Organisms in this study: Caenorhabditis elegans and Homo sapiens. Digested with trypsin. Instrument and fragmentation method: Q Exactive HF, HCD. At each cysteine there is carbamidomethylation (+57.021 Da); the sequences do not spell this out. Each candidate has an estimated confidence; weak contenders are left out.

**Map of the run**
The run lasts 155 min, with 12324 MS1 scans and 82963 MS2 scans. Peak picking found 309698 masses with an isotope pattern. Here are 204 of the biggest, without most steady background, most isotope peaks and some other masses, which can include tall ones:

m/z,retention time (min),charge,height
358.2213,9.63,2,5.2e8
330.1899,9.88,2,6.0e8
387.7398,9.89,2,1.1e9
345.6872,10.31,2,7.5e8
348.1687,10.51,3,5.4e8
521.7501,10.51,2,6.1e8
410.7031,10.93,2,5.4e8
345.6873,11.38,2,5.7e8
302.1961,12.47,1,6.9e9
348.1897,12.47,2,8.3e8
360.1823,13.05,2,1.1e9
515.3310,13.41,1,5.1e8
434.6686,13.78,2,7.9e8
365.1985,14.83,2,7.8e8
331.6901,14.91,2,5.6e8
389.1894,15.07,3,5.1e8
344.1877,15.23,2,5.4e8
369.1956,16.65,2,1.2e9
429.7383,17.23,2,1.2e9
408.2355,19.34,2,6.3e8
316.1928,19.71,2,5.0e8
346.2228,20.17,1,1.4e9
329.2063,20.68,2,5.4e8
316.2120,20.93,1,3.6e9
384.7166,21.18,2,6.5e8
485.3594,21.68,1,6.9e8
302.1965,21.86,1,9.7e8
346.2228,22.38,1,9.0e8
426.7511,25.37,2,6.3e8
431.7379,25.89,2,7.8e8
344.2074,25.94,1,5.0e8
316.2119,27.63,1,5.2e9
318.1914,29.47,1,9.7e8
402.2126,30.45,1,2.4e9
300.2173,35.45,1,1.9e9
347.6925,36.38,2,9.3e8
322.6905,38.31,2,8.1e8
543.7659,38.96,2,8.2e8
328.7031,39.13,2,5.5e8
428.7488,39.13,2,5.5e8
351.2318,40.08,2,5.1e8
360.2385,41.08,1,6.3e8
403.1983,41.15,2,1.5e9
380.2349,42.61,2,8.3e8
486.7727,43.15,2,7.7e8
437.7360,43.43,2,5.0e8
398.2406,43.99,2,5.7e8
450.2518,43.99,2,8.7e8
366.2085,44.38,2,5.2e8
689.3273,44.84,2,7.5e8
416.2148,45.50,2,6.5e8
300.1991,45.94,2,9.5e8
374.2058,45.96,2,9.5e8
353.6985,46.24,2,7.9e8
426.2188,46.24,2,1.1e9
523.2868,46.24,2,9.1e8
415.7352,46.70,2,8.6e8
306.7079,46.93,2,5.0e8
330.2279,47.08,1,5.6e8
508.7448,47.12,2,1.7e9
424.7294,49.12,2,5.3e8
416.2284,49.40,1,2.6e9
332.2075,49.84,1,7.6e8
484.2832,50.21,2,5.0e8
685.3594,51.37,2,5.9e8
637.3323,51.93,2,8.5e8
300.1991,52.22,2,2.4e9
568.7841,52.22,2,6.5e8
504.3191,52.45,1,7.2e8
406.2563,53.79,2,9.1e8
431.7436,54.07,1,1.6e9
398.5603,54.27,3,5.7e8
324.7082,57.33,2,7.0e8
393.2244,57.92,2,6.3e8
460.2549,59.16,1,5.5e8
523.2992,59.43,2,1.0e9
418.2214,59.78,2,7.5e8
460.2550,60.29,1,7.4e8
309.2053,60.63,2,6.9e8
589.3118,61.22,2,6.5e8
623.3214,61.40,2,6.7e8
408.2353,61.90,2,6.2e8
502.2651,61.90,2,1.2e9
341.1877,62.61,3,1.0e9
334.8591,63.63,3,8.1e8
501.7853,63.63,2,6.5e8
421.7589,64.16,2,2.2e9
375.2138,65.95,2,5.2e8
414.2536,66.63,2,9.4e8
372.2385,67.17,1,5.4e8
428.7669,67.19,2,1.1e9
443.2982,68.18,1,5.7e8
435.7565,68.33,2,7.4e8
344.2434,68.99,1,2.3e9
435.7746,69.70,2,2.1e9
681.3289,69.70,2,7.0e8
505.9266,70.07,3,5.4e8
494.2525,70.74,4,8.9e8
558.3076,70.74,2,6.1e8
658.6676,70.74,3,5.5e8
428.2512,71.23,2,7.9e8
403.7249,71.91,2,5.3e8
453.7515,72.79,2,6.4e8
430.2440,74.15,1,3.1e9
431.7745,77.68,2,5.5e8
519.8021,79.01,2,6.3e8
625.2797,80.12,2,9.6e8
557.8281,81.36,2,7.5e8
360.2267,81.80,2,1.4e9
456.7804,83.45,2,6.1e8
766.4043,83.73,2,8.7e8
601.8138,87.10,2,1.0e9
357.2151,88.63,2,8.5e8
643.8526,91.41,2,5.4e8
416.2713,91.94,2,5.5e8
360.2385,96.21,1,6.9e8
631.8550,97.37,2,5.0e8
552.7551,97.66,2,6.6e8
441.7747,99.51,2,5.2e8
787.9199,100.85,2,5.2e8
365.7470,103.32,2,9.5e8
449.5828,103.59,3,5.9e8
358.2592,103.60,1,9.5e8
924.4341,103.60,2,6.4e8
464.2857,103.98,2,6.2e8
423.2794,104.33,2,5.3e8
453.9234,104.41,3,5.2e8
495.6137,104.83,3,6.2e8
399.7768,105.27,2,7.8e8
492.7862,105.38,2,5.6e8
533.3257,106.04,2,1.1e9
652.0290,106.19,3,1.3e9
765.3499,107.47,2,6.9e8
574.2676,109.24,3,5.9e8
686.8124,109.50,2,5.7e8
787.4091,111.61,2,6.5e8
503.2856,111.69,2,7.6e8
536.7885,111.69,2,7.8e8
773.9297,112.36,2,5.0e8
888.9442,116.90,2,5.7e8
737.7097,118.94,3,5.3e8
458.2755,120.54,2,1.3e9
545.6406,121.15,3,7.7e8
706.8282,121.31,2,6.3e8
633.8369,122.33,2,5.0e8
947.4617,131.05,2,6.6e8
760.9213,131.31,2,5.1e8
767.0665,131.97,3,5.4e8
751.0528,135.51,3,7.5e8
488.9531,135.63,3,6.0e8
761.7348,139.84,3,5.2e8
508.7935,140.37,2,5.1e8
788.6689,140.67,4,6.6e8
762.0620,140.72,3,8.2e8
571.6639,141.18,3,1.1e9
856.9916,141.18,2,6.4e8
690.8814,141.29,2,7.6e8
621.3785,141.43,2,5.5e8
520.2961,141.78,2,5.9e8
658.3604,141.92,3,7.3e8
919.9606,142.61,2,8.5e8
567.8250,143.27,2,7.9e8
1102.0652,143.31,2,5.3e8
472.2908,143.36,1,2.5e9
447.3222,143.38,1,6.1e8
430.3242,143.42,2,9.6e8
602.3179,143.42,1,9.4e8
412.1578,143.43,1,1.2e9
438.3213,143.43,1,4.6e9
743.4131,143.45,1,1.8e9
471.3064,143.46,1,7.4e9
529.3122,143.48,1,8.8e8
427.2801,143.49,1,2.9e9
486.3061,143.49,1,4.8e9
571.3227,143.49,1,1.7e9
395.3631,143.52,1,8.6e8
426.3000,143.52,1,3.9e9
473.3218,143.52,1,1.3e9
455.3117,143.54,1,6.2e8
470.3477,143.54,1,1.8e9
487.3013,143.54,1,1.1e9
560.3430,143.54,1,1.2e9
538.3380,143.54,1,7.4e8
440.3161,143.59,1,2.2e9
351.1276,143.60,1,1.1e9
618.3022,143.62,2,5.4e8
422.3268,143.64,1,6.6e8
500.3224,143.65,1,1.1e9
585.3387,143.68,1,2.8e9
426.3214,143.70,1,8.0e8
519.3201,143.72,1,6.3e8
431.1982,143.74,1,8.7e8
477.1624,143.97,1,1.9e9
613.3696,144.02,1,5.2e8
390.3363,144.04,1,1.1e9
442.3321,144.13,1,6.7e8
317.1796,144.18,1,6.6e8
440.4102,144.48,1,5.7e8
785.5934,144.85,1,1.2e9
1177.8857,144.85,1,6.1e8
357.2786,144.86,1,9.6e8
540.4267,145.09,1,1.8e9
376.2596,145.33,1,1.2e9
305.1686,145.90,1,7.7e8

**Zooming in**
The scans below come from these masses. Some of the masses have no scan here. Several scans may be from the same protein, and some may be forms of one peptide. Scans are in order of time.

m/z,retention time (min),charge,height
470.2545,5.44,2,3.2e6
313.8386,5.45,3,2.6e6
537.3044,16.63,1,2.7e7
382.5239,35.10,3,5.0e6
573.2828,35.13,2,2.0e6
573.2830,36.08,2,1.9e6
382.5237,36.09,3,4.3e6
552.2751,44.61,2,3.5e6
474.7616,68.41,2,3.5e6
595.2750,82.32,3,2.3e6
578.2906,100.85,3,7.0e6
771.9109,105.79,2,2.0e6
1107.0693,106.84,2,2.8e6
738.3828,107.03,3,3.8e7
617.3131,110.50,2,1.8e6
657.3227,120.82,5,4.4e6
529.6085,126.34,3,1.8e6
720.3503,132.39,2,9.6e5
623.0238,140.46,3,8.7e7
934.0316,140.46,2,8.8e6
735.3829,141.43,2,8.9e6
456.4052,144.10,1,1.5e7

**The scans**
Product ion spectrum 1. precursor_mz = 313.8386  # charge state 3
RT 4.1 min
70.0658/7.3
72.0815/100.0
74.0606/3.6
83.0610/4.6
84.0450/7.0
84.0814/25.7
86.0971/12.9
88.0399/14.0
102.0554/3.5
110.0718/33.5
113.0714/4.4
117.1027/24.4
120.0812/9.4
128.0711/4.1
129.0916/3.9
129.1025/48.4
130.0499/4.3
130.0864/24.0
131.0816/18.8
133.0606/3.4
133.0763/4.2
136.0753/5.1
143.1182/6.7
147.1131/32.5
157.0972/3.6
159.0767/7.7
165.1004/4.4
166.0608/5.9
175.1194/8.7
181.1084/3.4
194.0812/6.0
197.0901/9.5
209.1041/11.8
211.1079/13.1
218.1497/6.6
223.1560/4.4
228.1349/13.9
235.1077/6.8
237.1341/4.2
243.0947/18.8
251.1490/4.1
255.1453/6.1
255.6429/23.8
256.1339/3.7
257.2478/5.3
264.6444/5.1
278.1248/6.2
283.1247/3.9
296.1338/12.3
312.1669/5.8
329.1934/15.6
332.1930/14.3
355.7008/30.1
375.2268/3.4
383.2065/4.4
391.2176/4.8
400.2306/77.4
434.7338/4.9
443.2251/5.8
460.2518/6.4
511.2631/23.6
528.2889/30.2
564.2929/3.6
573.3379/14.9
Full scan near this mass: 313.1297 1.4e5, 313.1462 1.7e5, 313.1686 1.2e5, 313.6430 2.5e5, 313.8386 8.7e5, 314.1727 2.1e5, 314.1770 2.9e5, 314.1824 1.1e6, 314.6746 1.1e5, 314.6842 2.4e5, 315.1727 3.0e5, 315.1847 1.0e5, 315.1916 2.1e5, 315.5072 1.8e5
Fragment ions: 147.11 y1, 74.06 y1++, 218.15 y2, 332.19 y4, 460.25 y5, 573.34 y6, 355.70 y7++, 391.22 y8++, 434.73 y9++, 159.08 b2, 129.10 y1-H2O, 130.09 y1-NH3, 443.23 y5-NH3, 131.08 a2, 278.12 int SAH-H2O, 296.13 int SAH, 84.05 imm Q-NH3, 84.08 imm K-NH3, 86.10 imm L/I, 110.07 imm H
Possible sequences:
1. ASAHLQGGAK [0.99]

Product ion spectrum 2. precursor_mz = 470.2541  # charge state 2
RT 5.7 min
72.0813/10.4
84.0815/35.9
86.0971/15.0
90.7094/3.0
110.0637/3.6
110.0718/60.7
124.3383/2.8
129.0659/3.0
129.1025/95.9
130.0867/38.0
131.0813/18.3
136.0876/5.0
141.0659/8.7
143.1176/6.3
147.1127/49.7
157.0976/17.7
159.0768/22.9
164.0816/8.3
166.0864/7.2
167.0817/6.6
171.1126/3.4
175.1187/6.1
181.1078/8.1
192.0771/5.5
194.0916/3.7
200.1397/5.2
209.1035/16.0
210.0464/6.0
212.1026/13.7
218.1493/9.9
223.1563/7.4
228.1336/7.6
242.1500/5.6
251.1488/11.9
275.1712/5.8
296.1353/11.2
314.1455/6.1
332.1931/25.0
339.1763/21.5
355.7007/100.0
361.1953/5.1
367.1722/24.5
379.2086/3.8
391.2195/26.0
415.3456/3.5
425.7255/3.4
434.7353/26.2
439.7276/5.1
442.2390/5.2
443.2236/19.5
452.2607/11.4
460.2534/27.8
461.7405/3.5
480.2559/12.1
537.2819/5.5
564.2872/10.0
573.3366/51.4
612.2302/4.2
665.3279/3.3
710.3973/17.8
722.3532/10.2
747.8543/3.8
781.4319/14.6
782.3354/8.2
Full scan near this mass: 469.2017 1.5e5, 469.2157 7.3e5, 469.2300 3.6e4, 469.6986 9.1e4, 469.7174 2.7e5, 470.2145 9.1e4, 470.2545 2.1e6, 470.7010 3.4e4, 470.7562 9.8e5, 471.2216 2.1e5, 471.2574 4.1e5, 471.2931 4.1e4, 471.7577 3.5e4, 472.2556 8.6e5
The same neutral mass as scan 1, at another charge, but 2 min later. The peaks in common include that scan's y1, y2, y4, y5, y6, y7++, y8++ and y9++.
Fragment ions: 147.11 y1, 218.15 y2, 275.17 y3, 332.19 y4, 460.25 y5, 573.34 y6, 710.40 y7, 355.70 y7++, 781.43 y8, 391.22 y8++, 434.74 y9++, 159.08 b2, 367.17 b4, 480.26 b5, 722.35 b8, 129.10 y1-H2O, 130.09 y1-NH3, 200.14 y2-H2O, 443.22 y5-NH3, 425.73 y9-H2O++, 141.07 b2-H2O, 212.10 b3-H2O, 131.08 a2, 339.18 a4, 452.26 a5, 461.74 parent-NH3++, 129.07 int GA, 181.11 int AH-CO, 209.10 int AH, 223.16 int HL-CO, 242.15 int LQ, 251.15 int HL, 296.14 int SAH, 314.15 int QGGA, 379.21 int HLQ, 84.08 imm K-NH3, 86.10 imm L/I, 110.07 imm H
Possible sequences:
1. ASAHLQGGAK [0.99]

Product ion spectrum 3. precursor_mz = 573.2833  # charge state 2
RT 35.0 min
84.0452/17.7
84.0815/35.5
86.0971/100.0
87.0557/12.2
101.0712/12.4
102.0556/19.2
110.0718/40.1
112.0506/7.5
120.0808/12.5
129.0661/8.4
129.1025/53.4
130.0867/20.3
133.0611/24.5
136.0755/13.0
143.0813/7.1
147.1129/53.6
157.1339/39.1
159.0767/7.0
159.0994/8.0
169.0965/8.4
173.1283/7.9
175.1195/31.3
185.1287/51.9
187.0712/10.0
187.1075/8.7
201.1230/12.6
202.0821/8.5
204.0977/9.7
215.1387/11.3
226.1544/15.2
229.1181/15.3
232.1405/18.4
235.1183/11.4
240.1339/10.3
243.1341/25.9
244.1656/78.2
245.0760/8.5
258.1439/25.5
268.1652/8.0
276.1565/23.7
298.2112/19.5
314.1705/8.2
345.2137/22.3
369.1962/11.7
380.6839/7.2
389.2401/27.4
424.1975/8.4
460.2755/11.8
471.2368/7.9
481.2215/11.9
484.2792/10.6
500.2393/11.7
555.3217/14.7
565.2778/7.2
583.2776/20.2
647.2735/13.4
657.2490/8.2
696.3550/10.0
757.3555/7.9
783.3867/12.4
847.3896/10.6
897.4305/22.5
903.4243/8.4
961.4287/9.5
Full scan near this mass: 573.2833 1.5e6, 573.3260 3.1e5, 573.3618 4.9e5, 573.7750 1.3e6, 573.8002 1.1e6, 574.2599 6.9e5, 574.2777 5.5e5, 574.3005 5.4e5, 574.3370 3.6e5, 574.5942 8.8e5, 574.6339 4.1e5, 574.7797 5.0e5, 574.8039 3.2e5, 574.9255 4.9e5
Fragment ions: 175.12 y1, 232.14 y2, 369.20 y3, 500.24 y4, 647.27 y5, 380.68 y6++, 847.39 y7, 424.20 y7++, 961.43 y8, 481.22 y8++, 185.13 b2, 583.28 y5-CH4SO, 783.39 y7-CH4SO, 897.43 y8-CH4SO, 157.13 a2, 86.10 imm L/I, 87.06 imm N, 110.07 imm H
Possible sequences:
1. LANSLM(+15.99)MHGR [0.95]

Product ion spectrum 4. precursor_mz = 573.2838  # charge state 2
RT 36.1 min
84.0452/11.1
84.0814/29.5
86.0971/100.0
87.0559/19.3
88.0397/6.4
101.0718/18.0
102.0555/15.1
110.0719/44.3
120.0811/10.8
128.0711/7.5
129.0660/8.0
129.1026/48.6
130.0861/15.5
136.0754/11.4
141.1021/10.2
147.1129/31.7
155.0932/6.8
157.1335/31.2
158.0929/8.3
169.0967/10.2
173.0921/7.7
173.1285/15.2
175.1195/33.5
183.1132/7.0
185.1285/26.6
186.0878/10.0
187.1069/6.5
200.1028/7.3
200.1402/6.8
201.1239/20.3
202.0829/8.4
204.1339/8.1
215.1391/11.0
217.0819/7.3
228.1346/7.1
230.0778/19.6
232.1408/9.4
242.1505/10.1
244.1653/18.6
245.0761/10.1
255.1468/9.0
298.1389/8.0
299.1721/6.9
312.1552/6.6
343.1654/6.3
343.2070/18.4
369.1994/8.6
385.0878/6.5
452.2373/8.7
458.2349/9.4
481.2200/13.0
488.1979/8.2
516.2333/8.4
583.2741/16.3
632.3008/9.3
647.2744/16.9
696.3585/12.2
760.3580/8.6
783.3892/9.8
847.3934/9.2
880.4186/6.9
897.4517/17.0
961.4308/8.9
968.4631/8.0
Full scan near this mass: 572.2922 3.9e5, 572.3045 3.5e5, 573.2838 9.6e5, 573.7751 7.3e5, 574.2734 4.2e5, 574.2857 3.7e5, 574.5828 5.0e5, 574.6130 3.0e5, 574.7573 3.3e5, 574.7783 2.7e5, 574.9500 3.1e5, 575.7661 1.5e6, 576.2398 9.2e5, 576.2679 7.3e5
Same precursor as scan 3. A modification may sit on another residue here, which would move the fragments between the two sites. Recurring here: scan 3's b2, y1, y2, y3, y5, y7, y8 and y8++.
Fragment ions: 175.12 y1, 232.14 y2, 369.20 y3, 516.23 y4, 647.27 y5, 760.36 y6, 847.39 y7, 961.43 y8, 481.22 y8++, 185.13 b2, 299.17 b3, 158.09 y1-NH3, 452.24 y4-CH4SO, 583.27 y5-CH4SO, 696.36 y6-CH4SO, 783.39 y7-CH4SO, 157.13 a2, 86.10 imm L/I, 87.06 imm N, 110.07 imm H
Possible sequences:
1. LANSLMM(+15.99)HGR [0.95]
2. LANSLM(+15.99)MHGR [0.05]
These differ only in where the modification sits.

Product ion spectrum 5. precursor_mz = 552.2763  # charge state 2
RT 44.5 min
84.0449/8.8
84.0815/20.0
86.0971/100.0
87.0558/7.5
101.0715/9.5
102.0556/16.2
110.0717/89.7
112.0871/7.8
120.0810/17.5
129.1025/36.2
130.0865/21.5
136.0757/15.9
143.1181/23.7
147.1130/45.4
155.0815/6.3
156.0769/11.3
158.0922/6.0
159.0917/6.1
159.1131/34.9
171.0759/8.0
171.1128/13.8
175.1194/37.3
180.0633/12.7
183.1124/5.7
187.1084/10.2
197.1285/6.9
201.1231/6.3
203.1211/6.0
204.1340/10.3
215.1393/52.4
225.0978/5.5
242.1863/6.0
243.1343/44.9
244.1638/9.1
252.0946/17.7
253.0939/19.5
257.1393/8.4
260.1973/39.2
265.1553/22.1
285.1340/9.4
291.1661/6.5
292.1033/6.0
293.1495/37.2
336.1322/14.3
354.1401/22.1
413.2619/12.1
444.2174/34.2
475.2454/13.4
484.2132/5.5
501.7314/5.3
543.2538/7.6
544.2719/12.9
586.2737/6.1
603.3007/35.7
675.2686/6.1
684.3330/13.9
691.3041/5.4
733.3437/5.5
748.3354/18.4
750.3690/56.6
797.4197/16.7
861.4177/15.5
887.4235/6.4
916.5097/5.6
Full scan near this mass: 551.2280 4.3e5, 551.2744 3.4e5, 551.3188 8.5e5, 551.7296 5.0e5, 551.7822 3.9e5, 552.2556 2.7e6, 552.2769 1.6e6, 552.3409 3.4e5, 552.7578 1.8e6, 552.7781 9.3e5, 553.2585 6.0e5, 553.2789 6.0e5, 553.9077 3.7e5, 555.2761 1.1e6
Fragment ions: 147.11 y1, 544.27 y5, 691.30 y6, 748.34 y7, 861.42 y8, 243.13 b2, 129.10 y1-H2O, 130.09 y1-NH3, 684.33 y7-CH4SO, 797.42 y8-CH4SO, 215.14 a2, 84.04 imm E-H2O, 84.08 imm K-NH3, 86.10 imm L/I, 87.06 imm N, 102.06 imm E
Possible sequences:
1. IEIGM(+15.99)GPNEK [0.99]
Probably co-isolated: TDHFQWNR (2+, m/z 552.26): 175.12 y1, 354.14 b3, 475.25 y3, 603.30 y4, 750.37 y5, 887.42 y6

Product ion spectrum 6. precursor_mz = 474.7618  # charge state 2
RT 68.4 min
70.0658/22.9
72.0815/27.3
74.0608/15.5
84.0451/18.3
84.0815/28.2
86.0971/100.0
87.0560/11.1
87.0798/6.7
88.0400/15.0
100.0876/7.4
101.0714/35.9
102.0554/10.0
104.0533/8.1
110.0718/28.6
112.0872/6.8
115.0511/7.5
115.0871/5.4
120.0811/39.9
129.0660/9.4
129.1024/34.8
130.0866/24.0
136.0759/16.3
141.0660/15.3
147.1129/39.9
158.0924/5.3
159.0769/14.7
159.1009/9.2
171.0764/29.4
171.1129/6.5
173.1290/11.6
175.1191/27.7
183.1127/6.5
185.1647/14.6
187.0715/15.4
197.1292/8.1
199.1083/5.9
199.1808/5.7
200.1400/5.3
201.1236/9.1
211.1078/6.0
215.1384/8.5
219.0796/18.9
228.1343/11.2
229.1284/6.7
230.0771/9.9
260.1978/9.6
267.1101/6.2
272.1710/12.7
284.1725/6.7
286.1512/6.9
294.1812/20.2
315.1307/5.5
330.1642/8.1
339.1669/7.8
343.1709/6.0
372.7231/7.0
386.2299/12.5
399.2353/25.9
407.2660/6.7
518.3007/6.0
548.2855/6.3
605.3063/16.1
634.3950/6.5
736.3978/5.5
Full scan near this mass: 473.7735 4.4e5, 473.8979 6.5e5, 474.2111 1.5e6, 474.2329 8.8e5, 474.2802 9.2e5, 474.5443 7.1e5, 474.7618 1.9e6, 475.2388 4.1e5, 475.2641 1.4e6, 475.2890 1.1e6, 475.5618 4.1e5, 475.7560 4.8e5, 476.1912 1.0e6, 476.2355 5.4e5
Fragment ions: 147.11 y1, 294.18 y2, 407.27 y3, 634.40 y5, 187.07 b2, 315.13 b3, 129.10 y1-H2O, 130.09 y1-NH3, 518.30 y4-NH3, 159.08 a2, 72.08 imm V, 84.05 imm Q-NH3, 84.08 imm K-NH3, 86.10 imm L/I, 88.04 imm D, 101.07 imm Q, 120.08 imm F
Possible sequences:
1. ADQVQIFK [0.75]
2. other [0.25]

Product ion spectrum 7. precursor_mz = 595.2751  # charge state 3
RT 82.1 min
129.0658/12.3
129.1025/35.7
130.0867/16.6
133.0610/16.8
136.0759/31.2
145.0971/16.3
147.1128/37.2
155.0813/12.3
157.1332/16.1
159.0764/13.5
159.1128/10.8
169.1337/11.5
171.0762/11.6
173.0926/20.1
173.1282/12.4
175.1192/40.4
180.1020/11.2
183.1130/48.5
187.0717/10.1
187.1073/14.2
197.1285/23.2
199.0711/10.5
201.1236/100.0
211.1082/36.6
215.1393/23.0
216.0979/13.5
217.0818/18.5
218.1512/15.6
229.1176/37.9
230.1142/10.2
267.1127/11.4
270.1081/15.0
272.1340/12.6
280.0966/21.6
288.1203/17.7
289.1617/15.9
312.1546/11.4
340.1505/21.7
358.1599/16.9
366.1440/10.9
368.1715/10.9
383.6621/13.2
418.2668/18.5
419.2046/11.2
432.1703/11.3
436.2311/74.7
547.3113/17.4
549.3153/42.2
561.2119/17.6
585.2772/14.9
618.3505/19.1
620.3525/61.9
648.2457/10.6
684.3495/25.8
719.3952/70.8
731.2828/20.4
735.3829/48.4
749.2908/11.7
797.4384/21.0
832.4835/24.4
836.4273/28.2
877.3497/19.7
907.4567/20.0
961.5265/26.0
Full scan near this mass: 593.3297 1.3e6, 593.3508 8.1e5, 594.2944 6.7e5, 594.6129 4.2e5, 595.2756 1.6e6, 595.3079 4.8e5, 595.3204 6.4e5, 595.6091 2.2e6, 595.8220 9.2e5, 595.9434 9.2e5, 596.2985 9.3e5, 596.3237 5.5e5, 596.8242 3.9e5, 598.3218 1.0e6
Fragment ions: 175.12 y1, 289.16 y2, 436.23 y3, 549.32 y4, 620.35 y5, 735.38 y6, 836.43 y7, 907.46 y8, 432.17 b3, 561.21 b4, 648.25 b5, 749.29 b6, 877.35 b7, 272.13 y2-NH3, 419.20 y3-NH3, 368.17 b3-CH4SO, 731.28 b6-H2O, 366.14 b6-H2O++, 270.11 int ATD-H2O, 288.12 int ATD
Possible sequences:
1. M(+15.99)FHESTQATDALFNR [0.99]

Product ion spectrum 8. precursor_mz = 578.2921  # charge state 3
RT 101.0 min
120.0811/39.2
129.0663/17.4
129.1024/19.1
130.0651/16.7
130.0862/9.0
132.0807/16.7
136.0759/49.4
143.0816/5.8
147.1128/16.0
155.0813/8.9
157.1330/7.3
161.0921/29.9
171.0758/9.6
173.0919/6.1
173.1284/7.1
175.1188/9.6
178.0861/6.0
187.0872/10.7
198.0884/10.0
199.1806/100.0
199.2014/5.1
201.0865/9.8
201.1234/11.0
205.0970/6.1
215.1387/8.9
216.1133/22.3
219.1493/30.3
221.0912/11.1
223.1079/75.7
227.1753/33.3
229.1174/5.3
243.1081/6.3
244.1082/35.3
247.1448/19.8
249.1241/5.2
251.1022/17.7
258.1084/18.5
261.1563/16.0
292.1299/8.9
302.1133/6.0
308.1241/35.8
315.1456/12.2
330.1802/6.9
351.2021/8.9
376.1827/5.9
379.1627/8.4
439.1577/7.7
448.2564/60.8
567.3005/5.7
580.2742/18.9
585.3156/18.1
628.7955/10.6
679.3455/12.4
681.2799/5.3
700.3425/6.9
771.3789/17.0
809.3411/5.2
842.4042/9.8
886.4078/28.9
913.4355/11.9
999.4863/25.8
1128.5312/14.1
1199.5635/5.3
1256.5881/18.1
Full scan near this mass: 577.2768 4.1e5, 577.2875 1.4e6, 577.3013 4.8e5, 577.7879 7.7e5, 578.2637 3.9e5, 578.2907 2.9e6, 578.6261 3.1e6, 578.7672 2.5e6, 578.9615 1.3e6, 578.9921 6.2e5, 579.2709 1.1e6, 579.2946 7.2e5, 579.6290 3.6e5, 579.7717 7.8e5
Fragment ions: 147.11 y1, 351.20 y3, 448.26 y4, 585.32 y5, 700.34 y6, 771.38 y7, 886.41 y8, 999.49 y9, 1128.53 y10, 1199.56 y11, 1256.59 y12, 628.80 y12++, 227.18 b2, 129.10 y1-H2O, 130.09 y1-NH3, 199.18 a2, 129.07 int GA, 155.08 int PG, 173.09 int AE-CO, 173.13 int LS-CO, 201.09 int AE, 201.12 int LS, 205.10 int GF, 221.09 int YG, 223.11 int SY-CO, 229.12 int LD, 251.10 int SY, 258.11 int GAE, 292.13 int YGA, 308.12 int SYG, 379.16 int SYGA, 439.16 int DADH, 120.08 imm F, 136.08 imm Y
Possible sequences:
1. ILSYGAELDADHPGFK [0.99]

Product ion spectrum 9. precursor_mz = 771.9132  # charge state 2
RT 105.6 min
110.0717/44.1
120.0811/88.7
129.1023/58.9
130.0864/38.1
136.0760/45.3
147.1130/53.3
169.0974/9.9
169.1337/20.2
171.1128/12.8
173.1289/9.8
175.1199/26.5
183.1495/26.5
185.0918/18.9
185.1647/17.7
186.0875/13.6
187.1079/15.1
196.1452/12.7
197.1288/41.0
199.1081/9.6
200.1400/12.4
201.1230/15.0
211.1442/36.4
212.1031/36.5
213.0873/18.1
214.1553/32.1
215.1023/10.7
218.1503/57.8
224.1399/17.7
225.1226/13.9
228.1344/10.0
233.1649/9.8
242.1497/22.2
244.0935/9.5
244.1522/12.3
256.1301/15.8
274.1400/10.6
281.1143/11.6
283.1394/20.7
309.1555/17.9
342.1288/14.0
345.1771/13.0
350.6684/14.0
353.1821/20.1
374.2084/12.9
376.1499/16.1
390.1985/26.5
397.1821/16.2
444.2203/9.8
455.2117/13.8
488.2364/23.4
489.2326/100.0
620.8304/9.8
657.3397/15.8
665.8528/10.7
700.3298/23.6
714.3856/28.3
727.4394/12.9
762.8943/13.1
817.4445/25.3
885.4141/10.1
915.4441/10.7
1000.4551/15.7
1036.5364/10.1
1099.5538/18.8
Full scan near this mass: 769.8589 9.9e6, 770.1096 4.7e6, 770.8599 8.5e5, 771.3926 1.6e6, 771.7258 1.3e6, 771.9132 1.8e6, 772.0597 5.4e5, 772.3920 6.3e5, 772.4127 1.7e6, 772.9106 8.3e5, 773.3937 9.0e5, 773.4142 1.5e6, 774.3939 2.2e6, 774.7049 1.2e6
Fragment ions: 147.11 y1, 218.15 y2, 390.20 y4, 817.44 y8, 242.15 b2, 129.10 y1-H2O, 130.09 y1-NH3, 200.14 y2-H2O, 201.12 y2-NH3, 224.14 b2-H2O, 225.12 b2-NH3, 353.18 b3-NH3, 1036.54 b9-H2O, 214.16 a2, 244.09 int GDA
Possible sequences:
1. QLQENITNIVGDAK [0.90]

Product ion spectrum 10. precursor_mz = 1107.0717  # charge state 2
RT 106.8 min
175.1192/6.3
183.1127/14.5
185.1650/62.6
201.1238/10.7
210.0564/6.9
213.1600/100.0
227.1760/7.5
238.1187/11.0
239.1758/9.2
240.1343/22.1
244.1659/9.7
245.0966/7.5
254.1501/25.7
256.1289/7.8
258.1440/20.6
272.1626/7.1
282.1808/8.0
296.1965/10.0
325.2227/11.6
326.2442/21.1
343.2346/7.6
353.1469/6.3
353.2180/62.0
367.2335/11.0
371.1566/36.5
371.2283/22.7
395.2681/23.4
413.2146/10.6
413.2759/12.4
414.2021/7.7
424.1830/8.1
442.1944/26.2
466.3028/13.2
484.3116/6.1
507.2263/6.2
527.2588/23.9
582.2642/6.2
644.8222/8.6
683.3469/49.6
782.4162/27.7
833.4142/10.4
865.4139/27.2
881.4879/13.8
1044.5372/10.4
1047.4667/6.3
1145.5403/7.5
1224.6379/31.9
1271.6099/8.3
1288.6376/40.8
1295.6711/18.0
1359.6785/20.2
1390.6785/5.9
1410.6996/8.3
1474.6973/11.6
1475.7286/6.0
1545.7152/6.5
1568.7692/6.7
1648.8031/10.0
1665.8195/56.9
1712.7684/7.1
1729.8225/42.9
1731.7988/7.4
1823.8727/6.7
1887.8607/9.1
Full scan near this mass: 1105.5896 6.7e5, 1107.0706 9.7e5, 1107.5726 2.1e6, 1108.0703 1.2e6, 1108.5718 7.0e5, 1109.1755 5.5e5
Fragment ions: 413.21 y3, 527.26 y4, 683.35 y6, 782.42 y7, 881.49 y8, 1288.64 y11, 644.82 y11++, 1359.68 y12, 1474.70 y13, 1729.82 y16, 865.41 y16++, 213.16 b2, 326.24 b3, 413.28 b4, 484.31 b5, 258.14 y2-H2O, 1224.64 y11-CH4SO, 1271.61 y11-NH3, 1295.67 y12-CH4SO, 1410.70 y13-CH4SO, 1568.77 y15-CH4SO, 1665.82 y16-CH4SO, 833.41 y16-CH4SO++, 395.27 b4-H2O, 466.30 b5-H2O, 185.17 a2, 183.11 int IS-H2O, 201.12 int IS, 227.18 int II, 238.12 int SAP-H2O, 245.10 int PM(+15.99), 254.15 int ISA-H2O, 256.13 int SAP, 272.16 int ISA, 371.16 int PSAD, 442.19 int PSADA, 507.23 int PM(+15.99)YV
Possible sequences:
1. VIISAPSADAPM(+15.99)YVVGVNHEK [0.99]

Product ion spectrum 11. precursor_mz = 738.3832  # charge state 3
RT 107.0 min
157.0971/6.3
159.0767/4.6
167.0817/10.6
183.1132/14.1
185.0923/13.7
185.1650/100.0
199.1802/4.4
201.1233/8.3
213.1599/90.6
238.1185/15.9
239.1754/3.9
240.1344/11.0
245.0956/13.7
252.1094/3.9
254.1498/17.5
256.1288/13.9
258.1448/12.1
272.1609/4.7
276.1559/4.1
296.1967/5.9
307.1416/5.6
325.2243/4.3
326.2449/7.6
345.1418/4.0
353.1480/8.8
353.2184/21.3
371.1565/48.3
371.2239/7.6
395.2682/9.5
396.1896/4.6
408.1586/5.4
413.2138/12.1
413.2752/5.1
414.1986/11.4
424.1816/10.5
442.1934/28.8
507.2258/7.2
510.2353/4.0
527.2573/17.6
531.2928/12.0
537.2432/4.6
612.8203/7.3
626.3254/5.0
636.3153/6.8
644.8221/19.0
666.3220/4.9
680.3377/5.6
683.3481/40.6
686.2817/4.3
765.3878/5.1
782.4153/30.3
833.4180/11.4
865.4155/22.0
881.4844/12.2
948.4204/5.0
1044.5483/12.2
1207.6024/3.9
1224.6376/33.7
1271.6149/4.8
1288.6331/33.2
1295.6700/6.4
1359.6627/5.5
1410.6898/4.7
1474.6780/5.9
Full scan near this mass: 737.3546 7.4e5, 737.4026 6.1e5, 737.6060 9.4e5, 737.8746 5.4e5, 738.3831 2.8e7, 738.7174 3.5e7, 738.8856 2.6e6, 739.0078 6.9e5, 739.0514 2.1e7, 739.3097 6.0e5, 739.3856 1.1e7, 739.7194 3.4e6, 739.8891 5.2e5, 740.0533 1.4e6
The same neutral mass as scan 10, at another charge and at about the same time. Recurring here: that scan's y4, y6, y7, y8, y11, y11++, y12 and y16++.
Fragment ions: 276.16 y2, 413.21 y3, 527.26 y4, 626.33 y5, 683.35 y6, 782.42 y7, 881.48 y8, 1044.55 y9, 1288.63 y11, 644.82 y11++, 1359.66 y12, 680.34 y12++, 865.42 y16++, 213.16 b2, 326.24 b3, 413.28 b4, 258.14 y2-H2O, 396.19 y3-NH3, 510.24 y4-NH3, 666.32 y6-NH3, 765.39 y7-NH3, 1224.64 y11-CH4SO, 1271.61 y11-NH3, 612.82 y11-CH4SO++, 1295.67 y12-CH4SO, 833.42 y16-CH4SO++, 395.27 b4-H2O, 185.17 a2, 157.10 int VG, 159.08 int SA, 167.08 int PS-H2O, 183.11 int IS-H2O, 185.09 int PS, 201.12 int IS, 238.12 int SAP-H2O, 245.10 int PM(+15.99), 252.11 int NH, 254.15 int ISA-H2O, 256.13 int SAP, 272.16 int ISA, 345.14 int SADA, 371.16 int PSAD, 408.16 int PM(+15.99)Y, 442.19 int PSADA, 507.23 int PM(+15.99)YV
Possible sequences:
1. VIISAPSADAPM(+15.99)YVVGVNHEK [0.99]

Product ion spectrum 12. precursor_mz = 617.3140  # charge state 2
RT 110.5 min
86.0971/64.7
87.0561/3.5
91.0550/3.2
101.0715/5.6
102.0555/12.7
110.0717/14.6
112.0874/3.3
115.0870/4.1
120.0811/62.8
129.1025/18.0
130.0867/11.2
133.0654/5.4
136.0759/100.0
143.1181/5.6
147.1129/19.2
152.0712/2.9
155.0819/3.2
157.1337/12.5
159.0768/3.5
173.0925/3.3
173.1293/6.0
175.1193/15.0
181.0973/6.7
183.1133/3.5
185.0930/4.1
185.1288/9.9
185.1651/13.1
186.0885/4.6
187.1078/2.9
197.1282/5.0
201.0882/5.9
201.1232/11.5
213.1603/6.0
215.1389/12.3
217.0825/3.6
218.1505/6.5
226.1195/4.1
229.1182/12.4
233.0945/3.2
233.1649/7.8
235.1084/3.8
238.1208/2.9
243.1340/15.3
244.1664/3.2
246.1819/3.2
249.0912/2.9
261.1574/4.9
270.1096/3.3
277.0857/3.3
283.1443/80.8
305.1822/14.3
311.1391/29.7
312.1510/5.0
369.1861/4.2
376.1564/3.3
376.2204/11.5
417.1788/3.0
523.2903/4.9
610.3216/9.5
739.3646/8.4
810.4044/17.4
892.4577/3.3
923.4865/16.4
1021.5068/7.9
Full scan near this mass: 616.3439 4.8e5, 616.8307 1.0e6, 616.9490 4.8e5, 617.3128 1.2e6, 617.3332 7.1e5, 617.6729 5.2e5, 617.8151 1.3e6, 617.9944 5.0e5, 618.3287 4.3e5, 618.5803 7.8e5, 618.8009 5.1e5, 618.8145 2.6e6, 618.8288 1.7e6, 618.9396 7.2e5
Fragment ions: 147.11 y1, 218.15 y2, 305.18 y3, 376.22 y4, 523.29 y5, 610.32 y6, 739.36 y7, 810.40 y8, 923.49 y9, 311.14 b2, 129.10 y1-H2O, 130.09 y1-NH3, 201.12 y2-NH3, 283.14 a2, 157.13 int LA-CO, 159.08 int AS, 173.09 int AE-CO, 185.13 int LA, 201.09 int AE, 217.08 int ES, 235.11 int SF, 86.10 imm L/I, 102.06 imm E, 120.08 imm F, 136.08 imm Y
Possible sequences:
1. YFLAESFASAK [0.99]

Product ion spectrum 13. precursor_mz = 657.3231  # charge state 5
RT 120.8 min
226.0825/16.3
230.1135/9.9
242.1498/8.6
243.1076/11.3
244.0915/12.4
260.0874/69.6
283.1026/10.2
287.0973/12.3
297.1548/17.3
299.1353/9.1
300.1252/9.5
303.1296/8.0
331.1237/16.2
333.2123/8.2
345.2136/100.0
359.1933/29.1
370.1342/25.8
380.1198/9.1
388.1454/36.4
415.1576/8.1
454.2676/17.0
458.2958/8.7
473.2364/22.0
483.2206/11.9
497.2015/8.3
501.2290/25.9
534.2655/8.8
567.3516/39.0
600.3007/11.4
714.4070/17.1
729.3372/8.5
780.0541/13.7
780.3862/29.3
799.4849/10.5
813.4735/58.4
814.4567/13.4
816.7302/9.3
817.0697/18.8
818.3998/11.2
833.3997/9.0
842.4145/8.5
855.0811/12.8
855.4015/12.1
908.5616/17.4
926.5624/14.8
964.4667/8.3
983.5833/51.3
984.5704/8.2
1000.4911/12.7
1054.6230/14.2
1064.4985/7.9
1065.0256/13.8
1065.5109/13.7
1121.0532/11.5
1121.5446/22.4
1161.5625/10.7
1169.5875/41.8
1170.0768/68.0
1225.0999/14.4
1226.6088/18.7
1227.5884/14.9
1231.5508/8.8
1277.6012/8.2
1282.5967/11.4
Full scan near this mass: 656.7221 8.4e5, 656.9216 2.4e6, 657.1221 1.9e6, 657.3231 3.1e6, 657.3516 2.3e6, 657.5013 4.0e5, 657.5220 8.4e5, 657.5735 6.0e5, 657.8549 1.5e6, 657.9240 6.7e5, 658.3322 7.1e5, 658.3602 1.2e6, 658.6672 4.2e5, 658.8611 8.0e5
Fragment ions: none made
Possible sequences: unknown

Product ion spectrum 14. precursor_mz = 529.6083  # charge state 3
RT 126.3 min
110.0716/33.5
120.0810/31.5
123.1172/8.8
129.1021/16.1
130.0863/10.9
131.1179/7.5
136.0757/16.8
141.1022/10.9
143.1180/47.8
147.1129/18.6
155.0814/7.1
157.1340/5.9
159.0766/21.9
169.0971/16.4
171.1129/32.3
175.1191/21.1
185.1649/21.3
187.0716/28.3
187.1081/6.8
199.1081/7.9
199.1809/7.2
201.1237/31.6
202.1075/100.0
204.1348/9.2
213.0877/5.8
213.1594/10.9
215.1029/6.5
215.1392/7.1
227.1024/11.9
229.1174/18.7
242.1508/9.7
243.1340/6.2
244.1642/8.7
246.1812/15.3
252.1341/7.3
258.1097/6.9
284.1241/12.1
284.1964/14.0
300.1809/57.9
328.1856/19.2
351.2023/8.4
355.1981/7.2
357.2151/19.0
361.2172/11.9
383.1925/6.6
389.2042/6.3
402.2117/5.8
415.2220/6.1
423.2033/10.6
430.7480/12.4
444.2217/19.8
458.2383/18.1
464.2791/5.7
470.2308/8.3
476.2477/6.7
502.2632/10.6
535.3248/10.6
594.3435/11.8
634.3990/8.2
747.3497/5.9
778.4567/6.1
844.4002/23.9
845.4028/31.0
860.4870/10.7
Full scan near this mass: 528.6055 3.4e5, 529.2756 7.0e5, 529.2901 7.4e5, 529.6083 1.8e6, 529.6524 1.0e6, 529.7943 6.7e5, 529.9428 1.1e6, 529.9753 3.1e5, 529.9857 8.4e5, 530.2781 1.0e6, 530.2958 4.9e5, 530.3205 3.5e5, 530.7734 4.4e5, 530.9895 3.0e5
Fragment ions: 147.11 y1, 204.13 y2, 351.20 y3, 535.32 y5, 634.40 y6, 860.49 y8, 430.75 y8++, 187.07 b2, 258.11 b3, 129.10 y1-H2O, 130.09 y1-NH3, 187.11 y2-NH3, 159.08 a2, 120.08 imm F
Possible sequences:
1. DAAPATEAPEVALFGK [0.99]

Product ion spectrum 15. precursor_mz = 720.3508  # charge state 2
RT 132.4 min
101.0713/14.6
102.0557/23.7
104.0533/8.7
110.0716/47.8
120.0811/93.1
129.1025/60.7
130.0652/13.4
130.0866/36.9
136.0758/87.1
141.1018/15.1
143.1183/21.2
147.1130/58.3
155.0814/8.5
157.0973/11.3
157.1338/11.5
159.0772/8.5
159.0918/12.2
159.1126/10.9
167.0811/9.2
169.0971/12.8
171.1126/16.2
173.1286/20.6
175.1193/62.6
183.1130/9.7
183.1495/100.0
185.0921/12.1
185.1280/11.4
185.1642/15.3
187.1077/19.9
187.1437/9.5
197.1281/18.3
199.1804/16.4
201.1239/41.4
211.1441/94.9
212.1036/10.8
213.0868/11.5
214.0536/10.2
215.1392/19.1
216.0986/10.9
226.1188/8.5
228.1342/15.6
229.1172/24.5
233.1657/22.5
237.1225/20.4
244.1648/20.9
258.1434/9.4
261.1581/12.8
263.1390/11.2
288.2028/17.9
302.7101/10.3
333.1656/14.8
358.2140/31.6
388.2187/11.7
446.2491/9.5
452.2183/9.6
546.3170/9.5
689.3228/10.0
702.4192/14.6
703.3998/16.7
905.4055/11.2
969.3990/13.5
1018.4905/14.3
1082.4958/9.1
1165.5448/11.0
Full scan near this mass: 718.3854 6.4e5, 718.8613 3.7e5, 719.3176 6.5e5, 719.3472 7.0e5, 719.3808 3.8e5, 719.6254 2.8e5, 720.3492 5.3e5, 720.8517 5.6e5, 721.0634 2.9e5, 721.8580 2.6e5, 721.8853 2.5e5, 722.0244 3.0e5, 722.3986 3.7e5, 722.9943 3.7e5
Fragment ions: 147.11 y1, 452.22 y4, 969.40 y8, 211.14 b2, 358.21 b3, 129.10 y1-H2O, 130.09 y1-NH3, 388.22 y4-CH4SO, 689.32 y6-CH4SO, 905.41 y8-CH4SO, 1018.49 y9-CH4SO, 183.15 a2, 104.05 imm M, 120.08 imm F, 159.09 imm W
Possible sequences:
1. PLFITDWDGTM(+15.99)K [0.60]
2. other [0.40]

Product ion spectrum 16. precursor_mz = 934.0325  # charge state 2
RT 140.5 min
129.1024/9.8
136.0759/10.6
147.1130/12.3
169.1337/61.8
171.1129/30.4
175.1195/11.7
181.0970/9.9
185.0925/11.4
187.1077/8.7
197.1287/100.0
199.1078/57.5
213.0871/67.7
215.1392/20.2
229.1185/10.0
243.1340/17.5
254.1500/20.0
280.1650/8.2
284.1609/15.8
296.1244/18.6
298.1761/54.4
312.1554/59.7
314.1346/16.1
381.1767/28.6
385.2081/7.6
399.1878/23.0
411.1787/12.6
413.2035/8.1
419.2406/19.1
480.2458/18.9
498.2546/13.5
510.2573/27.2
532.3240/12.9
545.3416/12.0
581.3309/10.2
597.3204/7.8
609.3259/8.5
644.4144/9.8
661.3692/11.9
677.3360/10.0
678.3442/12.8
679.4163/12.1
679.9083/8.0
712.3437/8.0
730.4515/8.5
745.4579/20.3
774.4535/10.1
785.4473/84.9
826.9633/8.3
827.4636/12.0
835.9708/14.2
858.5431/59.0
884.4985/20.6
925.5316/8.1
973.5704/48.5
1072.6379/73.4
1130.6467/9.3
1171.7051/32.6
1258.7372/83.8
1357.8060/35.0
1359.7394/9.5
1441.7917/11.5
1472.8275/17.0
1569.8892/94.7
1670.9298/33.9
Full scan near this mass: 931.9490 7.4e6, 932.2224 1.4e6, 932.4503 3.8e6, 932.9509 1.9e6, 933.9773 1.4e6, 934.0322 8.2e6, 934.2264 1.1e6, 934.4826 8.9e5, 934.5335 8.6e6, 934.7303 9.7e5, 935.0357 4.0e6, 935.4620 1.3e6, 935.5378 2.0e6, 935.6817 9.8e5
Fragment ions: 147.11 y1, 545.34 y4, 644.41 y5, 745.46 y6, 858.54 y7, 973.57 y8, 1072.64 y9, 1171.71 y10, 1258.74 y11, 1357.81 y12, 1472.83 y13, 1569.89 y14, 785.45 y14++, 1670.93 y15, 835.97 y15++, 884.50 y16++, 197.13 b2, 298.18 b3, 510.26 b5, 609.33 b6, 129.10 y1-H2O, 826.96 y15-H2O++, 827.46 y15-NH3++, 280.17 b3-H2O, 678.34 b7-H2O, 169.13 a2, 581.33 a6, 171.11 int PT-CO, 181.10 int PT-H2O, 185.09 int PD-CO, 187.11 int VS, 199.11 int PT, 213.09 int PD, 215.14 int LT, 229.12 int DL, 243.13 int LE, 296.12 int TPD-H2O, 312.16 int PDV, 314.13 int TPD, 399.19 int PDVS, 413.20 int TPDV, 498.25 int PDVSV
Possible sequences:
1. VPTPDVSVVDLTVRLEK [0.99]

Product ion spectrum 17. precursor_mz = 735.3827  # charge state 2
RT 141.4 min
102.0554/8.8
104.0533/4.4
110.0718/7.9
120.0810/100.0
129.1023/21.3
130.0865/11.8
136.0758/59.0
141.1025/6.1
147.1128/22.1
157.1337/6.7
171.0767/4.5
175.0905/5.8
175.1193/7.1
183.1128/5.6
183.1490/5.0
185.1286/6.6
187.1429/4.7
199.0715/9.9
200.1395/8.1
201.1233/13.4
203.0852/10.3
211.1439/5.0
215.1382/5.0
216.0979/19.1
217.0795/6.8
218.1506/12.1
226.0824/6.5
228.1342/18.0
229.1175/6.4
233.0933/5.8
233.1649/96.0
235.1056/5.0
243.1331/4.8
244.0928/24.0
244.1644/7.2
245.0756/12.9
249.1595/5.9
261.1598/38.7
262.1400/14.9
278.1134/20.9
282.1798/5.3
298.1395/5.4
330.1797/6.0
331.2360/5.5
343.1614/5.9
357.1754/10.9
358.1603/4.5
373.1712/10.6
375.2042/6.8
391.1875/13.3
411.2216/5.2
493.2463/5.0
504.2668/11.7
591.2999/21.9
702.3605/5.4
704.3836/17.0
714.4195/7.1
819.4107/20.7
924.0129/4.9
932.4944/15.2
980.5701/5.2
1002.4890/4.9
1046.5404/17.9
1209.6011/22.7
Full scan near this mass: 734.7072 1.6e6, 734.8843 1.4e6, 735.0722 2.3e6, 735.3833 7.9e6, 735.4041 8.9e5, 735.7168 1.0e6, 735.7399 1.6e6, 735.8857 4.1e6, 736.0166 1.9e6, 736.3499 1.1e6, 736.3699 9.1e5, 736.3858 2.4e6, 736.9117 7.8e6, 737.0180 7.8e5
Fragment ions: 147.11 y1, 262.14 y2, 504.27 y4, 591.30 y5, 704.38 y6, 819.41 y7, 932.49 y8, 1046.54 y9, 1209.60 y10, 261.16 b2, 129.10 y1-H2O, 130.09 y1-NH3, 373.17 y3-H2O, 233.16 a2, 183.11 int LS-H2O, 200.14 int NL-CO, 201.12 int LS, 215.14 int LE-CO, 228.13 int NL, 229.12 int LD, 243.13 int LE, 245.08 int ED, 278.11 int YN, 343.16 int NLD, 358.16 int LED, 102.06 imm E, 120.08 imm F, 136.08 imm Y
Possible sequences:
1. FLYNLDLSLEDK [0.99]

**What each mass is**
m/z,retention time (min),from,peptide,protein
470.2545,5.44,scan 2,ASAHLQGGAK,gpd-1 (or a close relative)
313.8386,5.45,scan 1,ASAHLQGGAK,gpd-1 (or a close relative)
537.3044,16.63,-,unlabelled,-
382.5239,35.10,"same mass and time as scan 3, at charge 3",LANSLM(+15.99)MHGR,rps-5
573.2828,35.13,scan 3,LANSLM(+15.99)MHGR,rps-5
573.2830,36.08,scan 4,LANSLMM(+15.99)HGR (site uncertain),rps-5
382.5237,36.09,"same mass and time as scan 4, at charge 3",LANSLMM(+15.99)HGR (site uncertain),rps-5
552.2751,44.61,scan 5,IEIGM(+15.99)GPNEK,formate--tetrahydrofolate ligase (Q21284)
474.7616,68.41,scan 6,ADQVQIFK (uncertain),"gob-1, if the peptide is right"
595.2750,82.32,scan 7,M(+15.99)FHESTQATDALFNR,formate--tetrahydrofolate ligase (Q21284)
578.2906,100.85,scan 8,ILSYGAELDADHPGFK,pah-1 (or a close relative)
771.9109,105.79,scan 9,QLQENITNIVGDAK,gob-1
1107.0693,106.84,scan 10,VIISAPSADAPM(+15.99)YVVGVNHEK,gpd-1 (or a close relative)
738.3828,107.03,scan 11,VIISAPSADAPM(+15.99)YVVGVNHEK,gpd-1 (or a close relative)
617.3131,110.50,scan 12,YFLAESFASAK,pah-1
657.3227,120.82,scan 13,unlabelled,-
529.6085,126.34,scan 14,DAAPATEAPEVALFGK,rps-5
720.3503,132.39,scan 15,PLFITDWDGTM(+15.99)K (uncertain),"gob-1, if the peptide is right"
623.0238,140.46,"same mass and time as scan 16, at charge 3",VPTPDVSVVDLTVRLEK,gpd-1 (or a close relative)
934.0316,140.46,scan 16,VPTPDVSVVDLTVRLEK,gpd-1 (or a close relative)
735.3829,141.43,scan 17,FLYNLDLSLEDK,formate--tetrahydrofolate ligase (Q21284)
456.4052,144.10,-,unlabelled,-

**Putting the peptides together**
- Scans 1, 2, 10, 11 and 16: 3 peptides of Glyceraldehyde-3-phosphate dehydrogenase 1 (gpd-1, P04970). These scans cover residues 113-122, 124-144 and 241-257 of its 341 residues. Each could also come from a close relative.
- Scans 3, 4 and 14: 2 peptides of Small ribosomal subunit protein uS7 (rps-5, P49041). These scans cover residues 13-28 and 78-87 of its 210 residues.
- Scans 5, 7 and 17: 3 peptides of formate--tetrahydrofolate ligase (CELE_K07E3.4, Q21284). These scans cover residues 165-179, 247-256 and 519-530 of its 640 residues.
- Scans 8 and 12: 2 peptides of Phenylalanine-4-hydroxylase (pah-1, P90925). These scans cover residues 135-150 and 386-396 of its 457 residues. 1 of the peptides could also come from a close relative.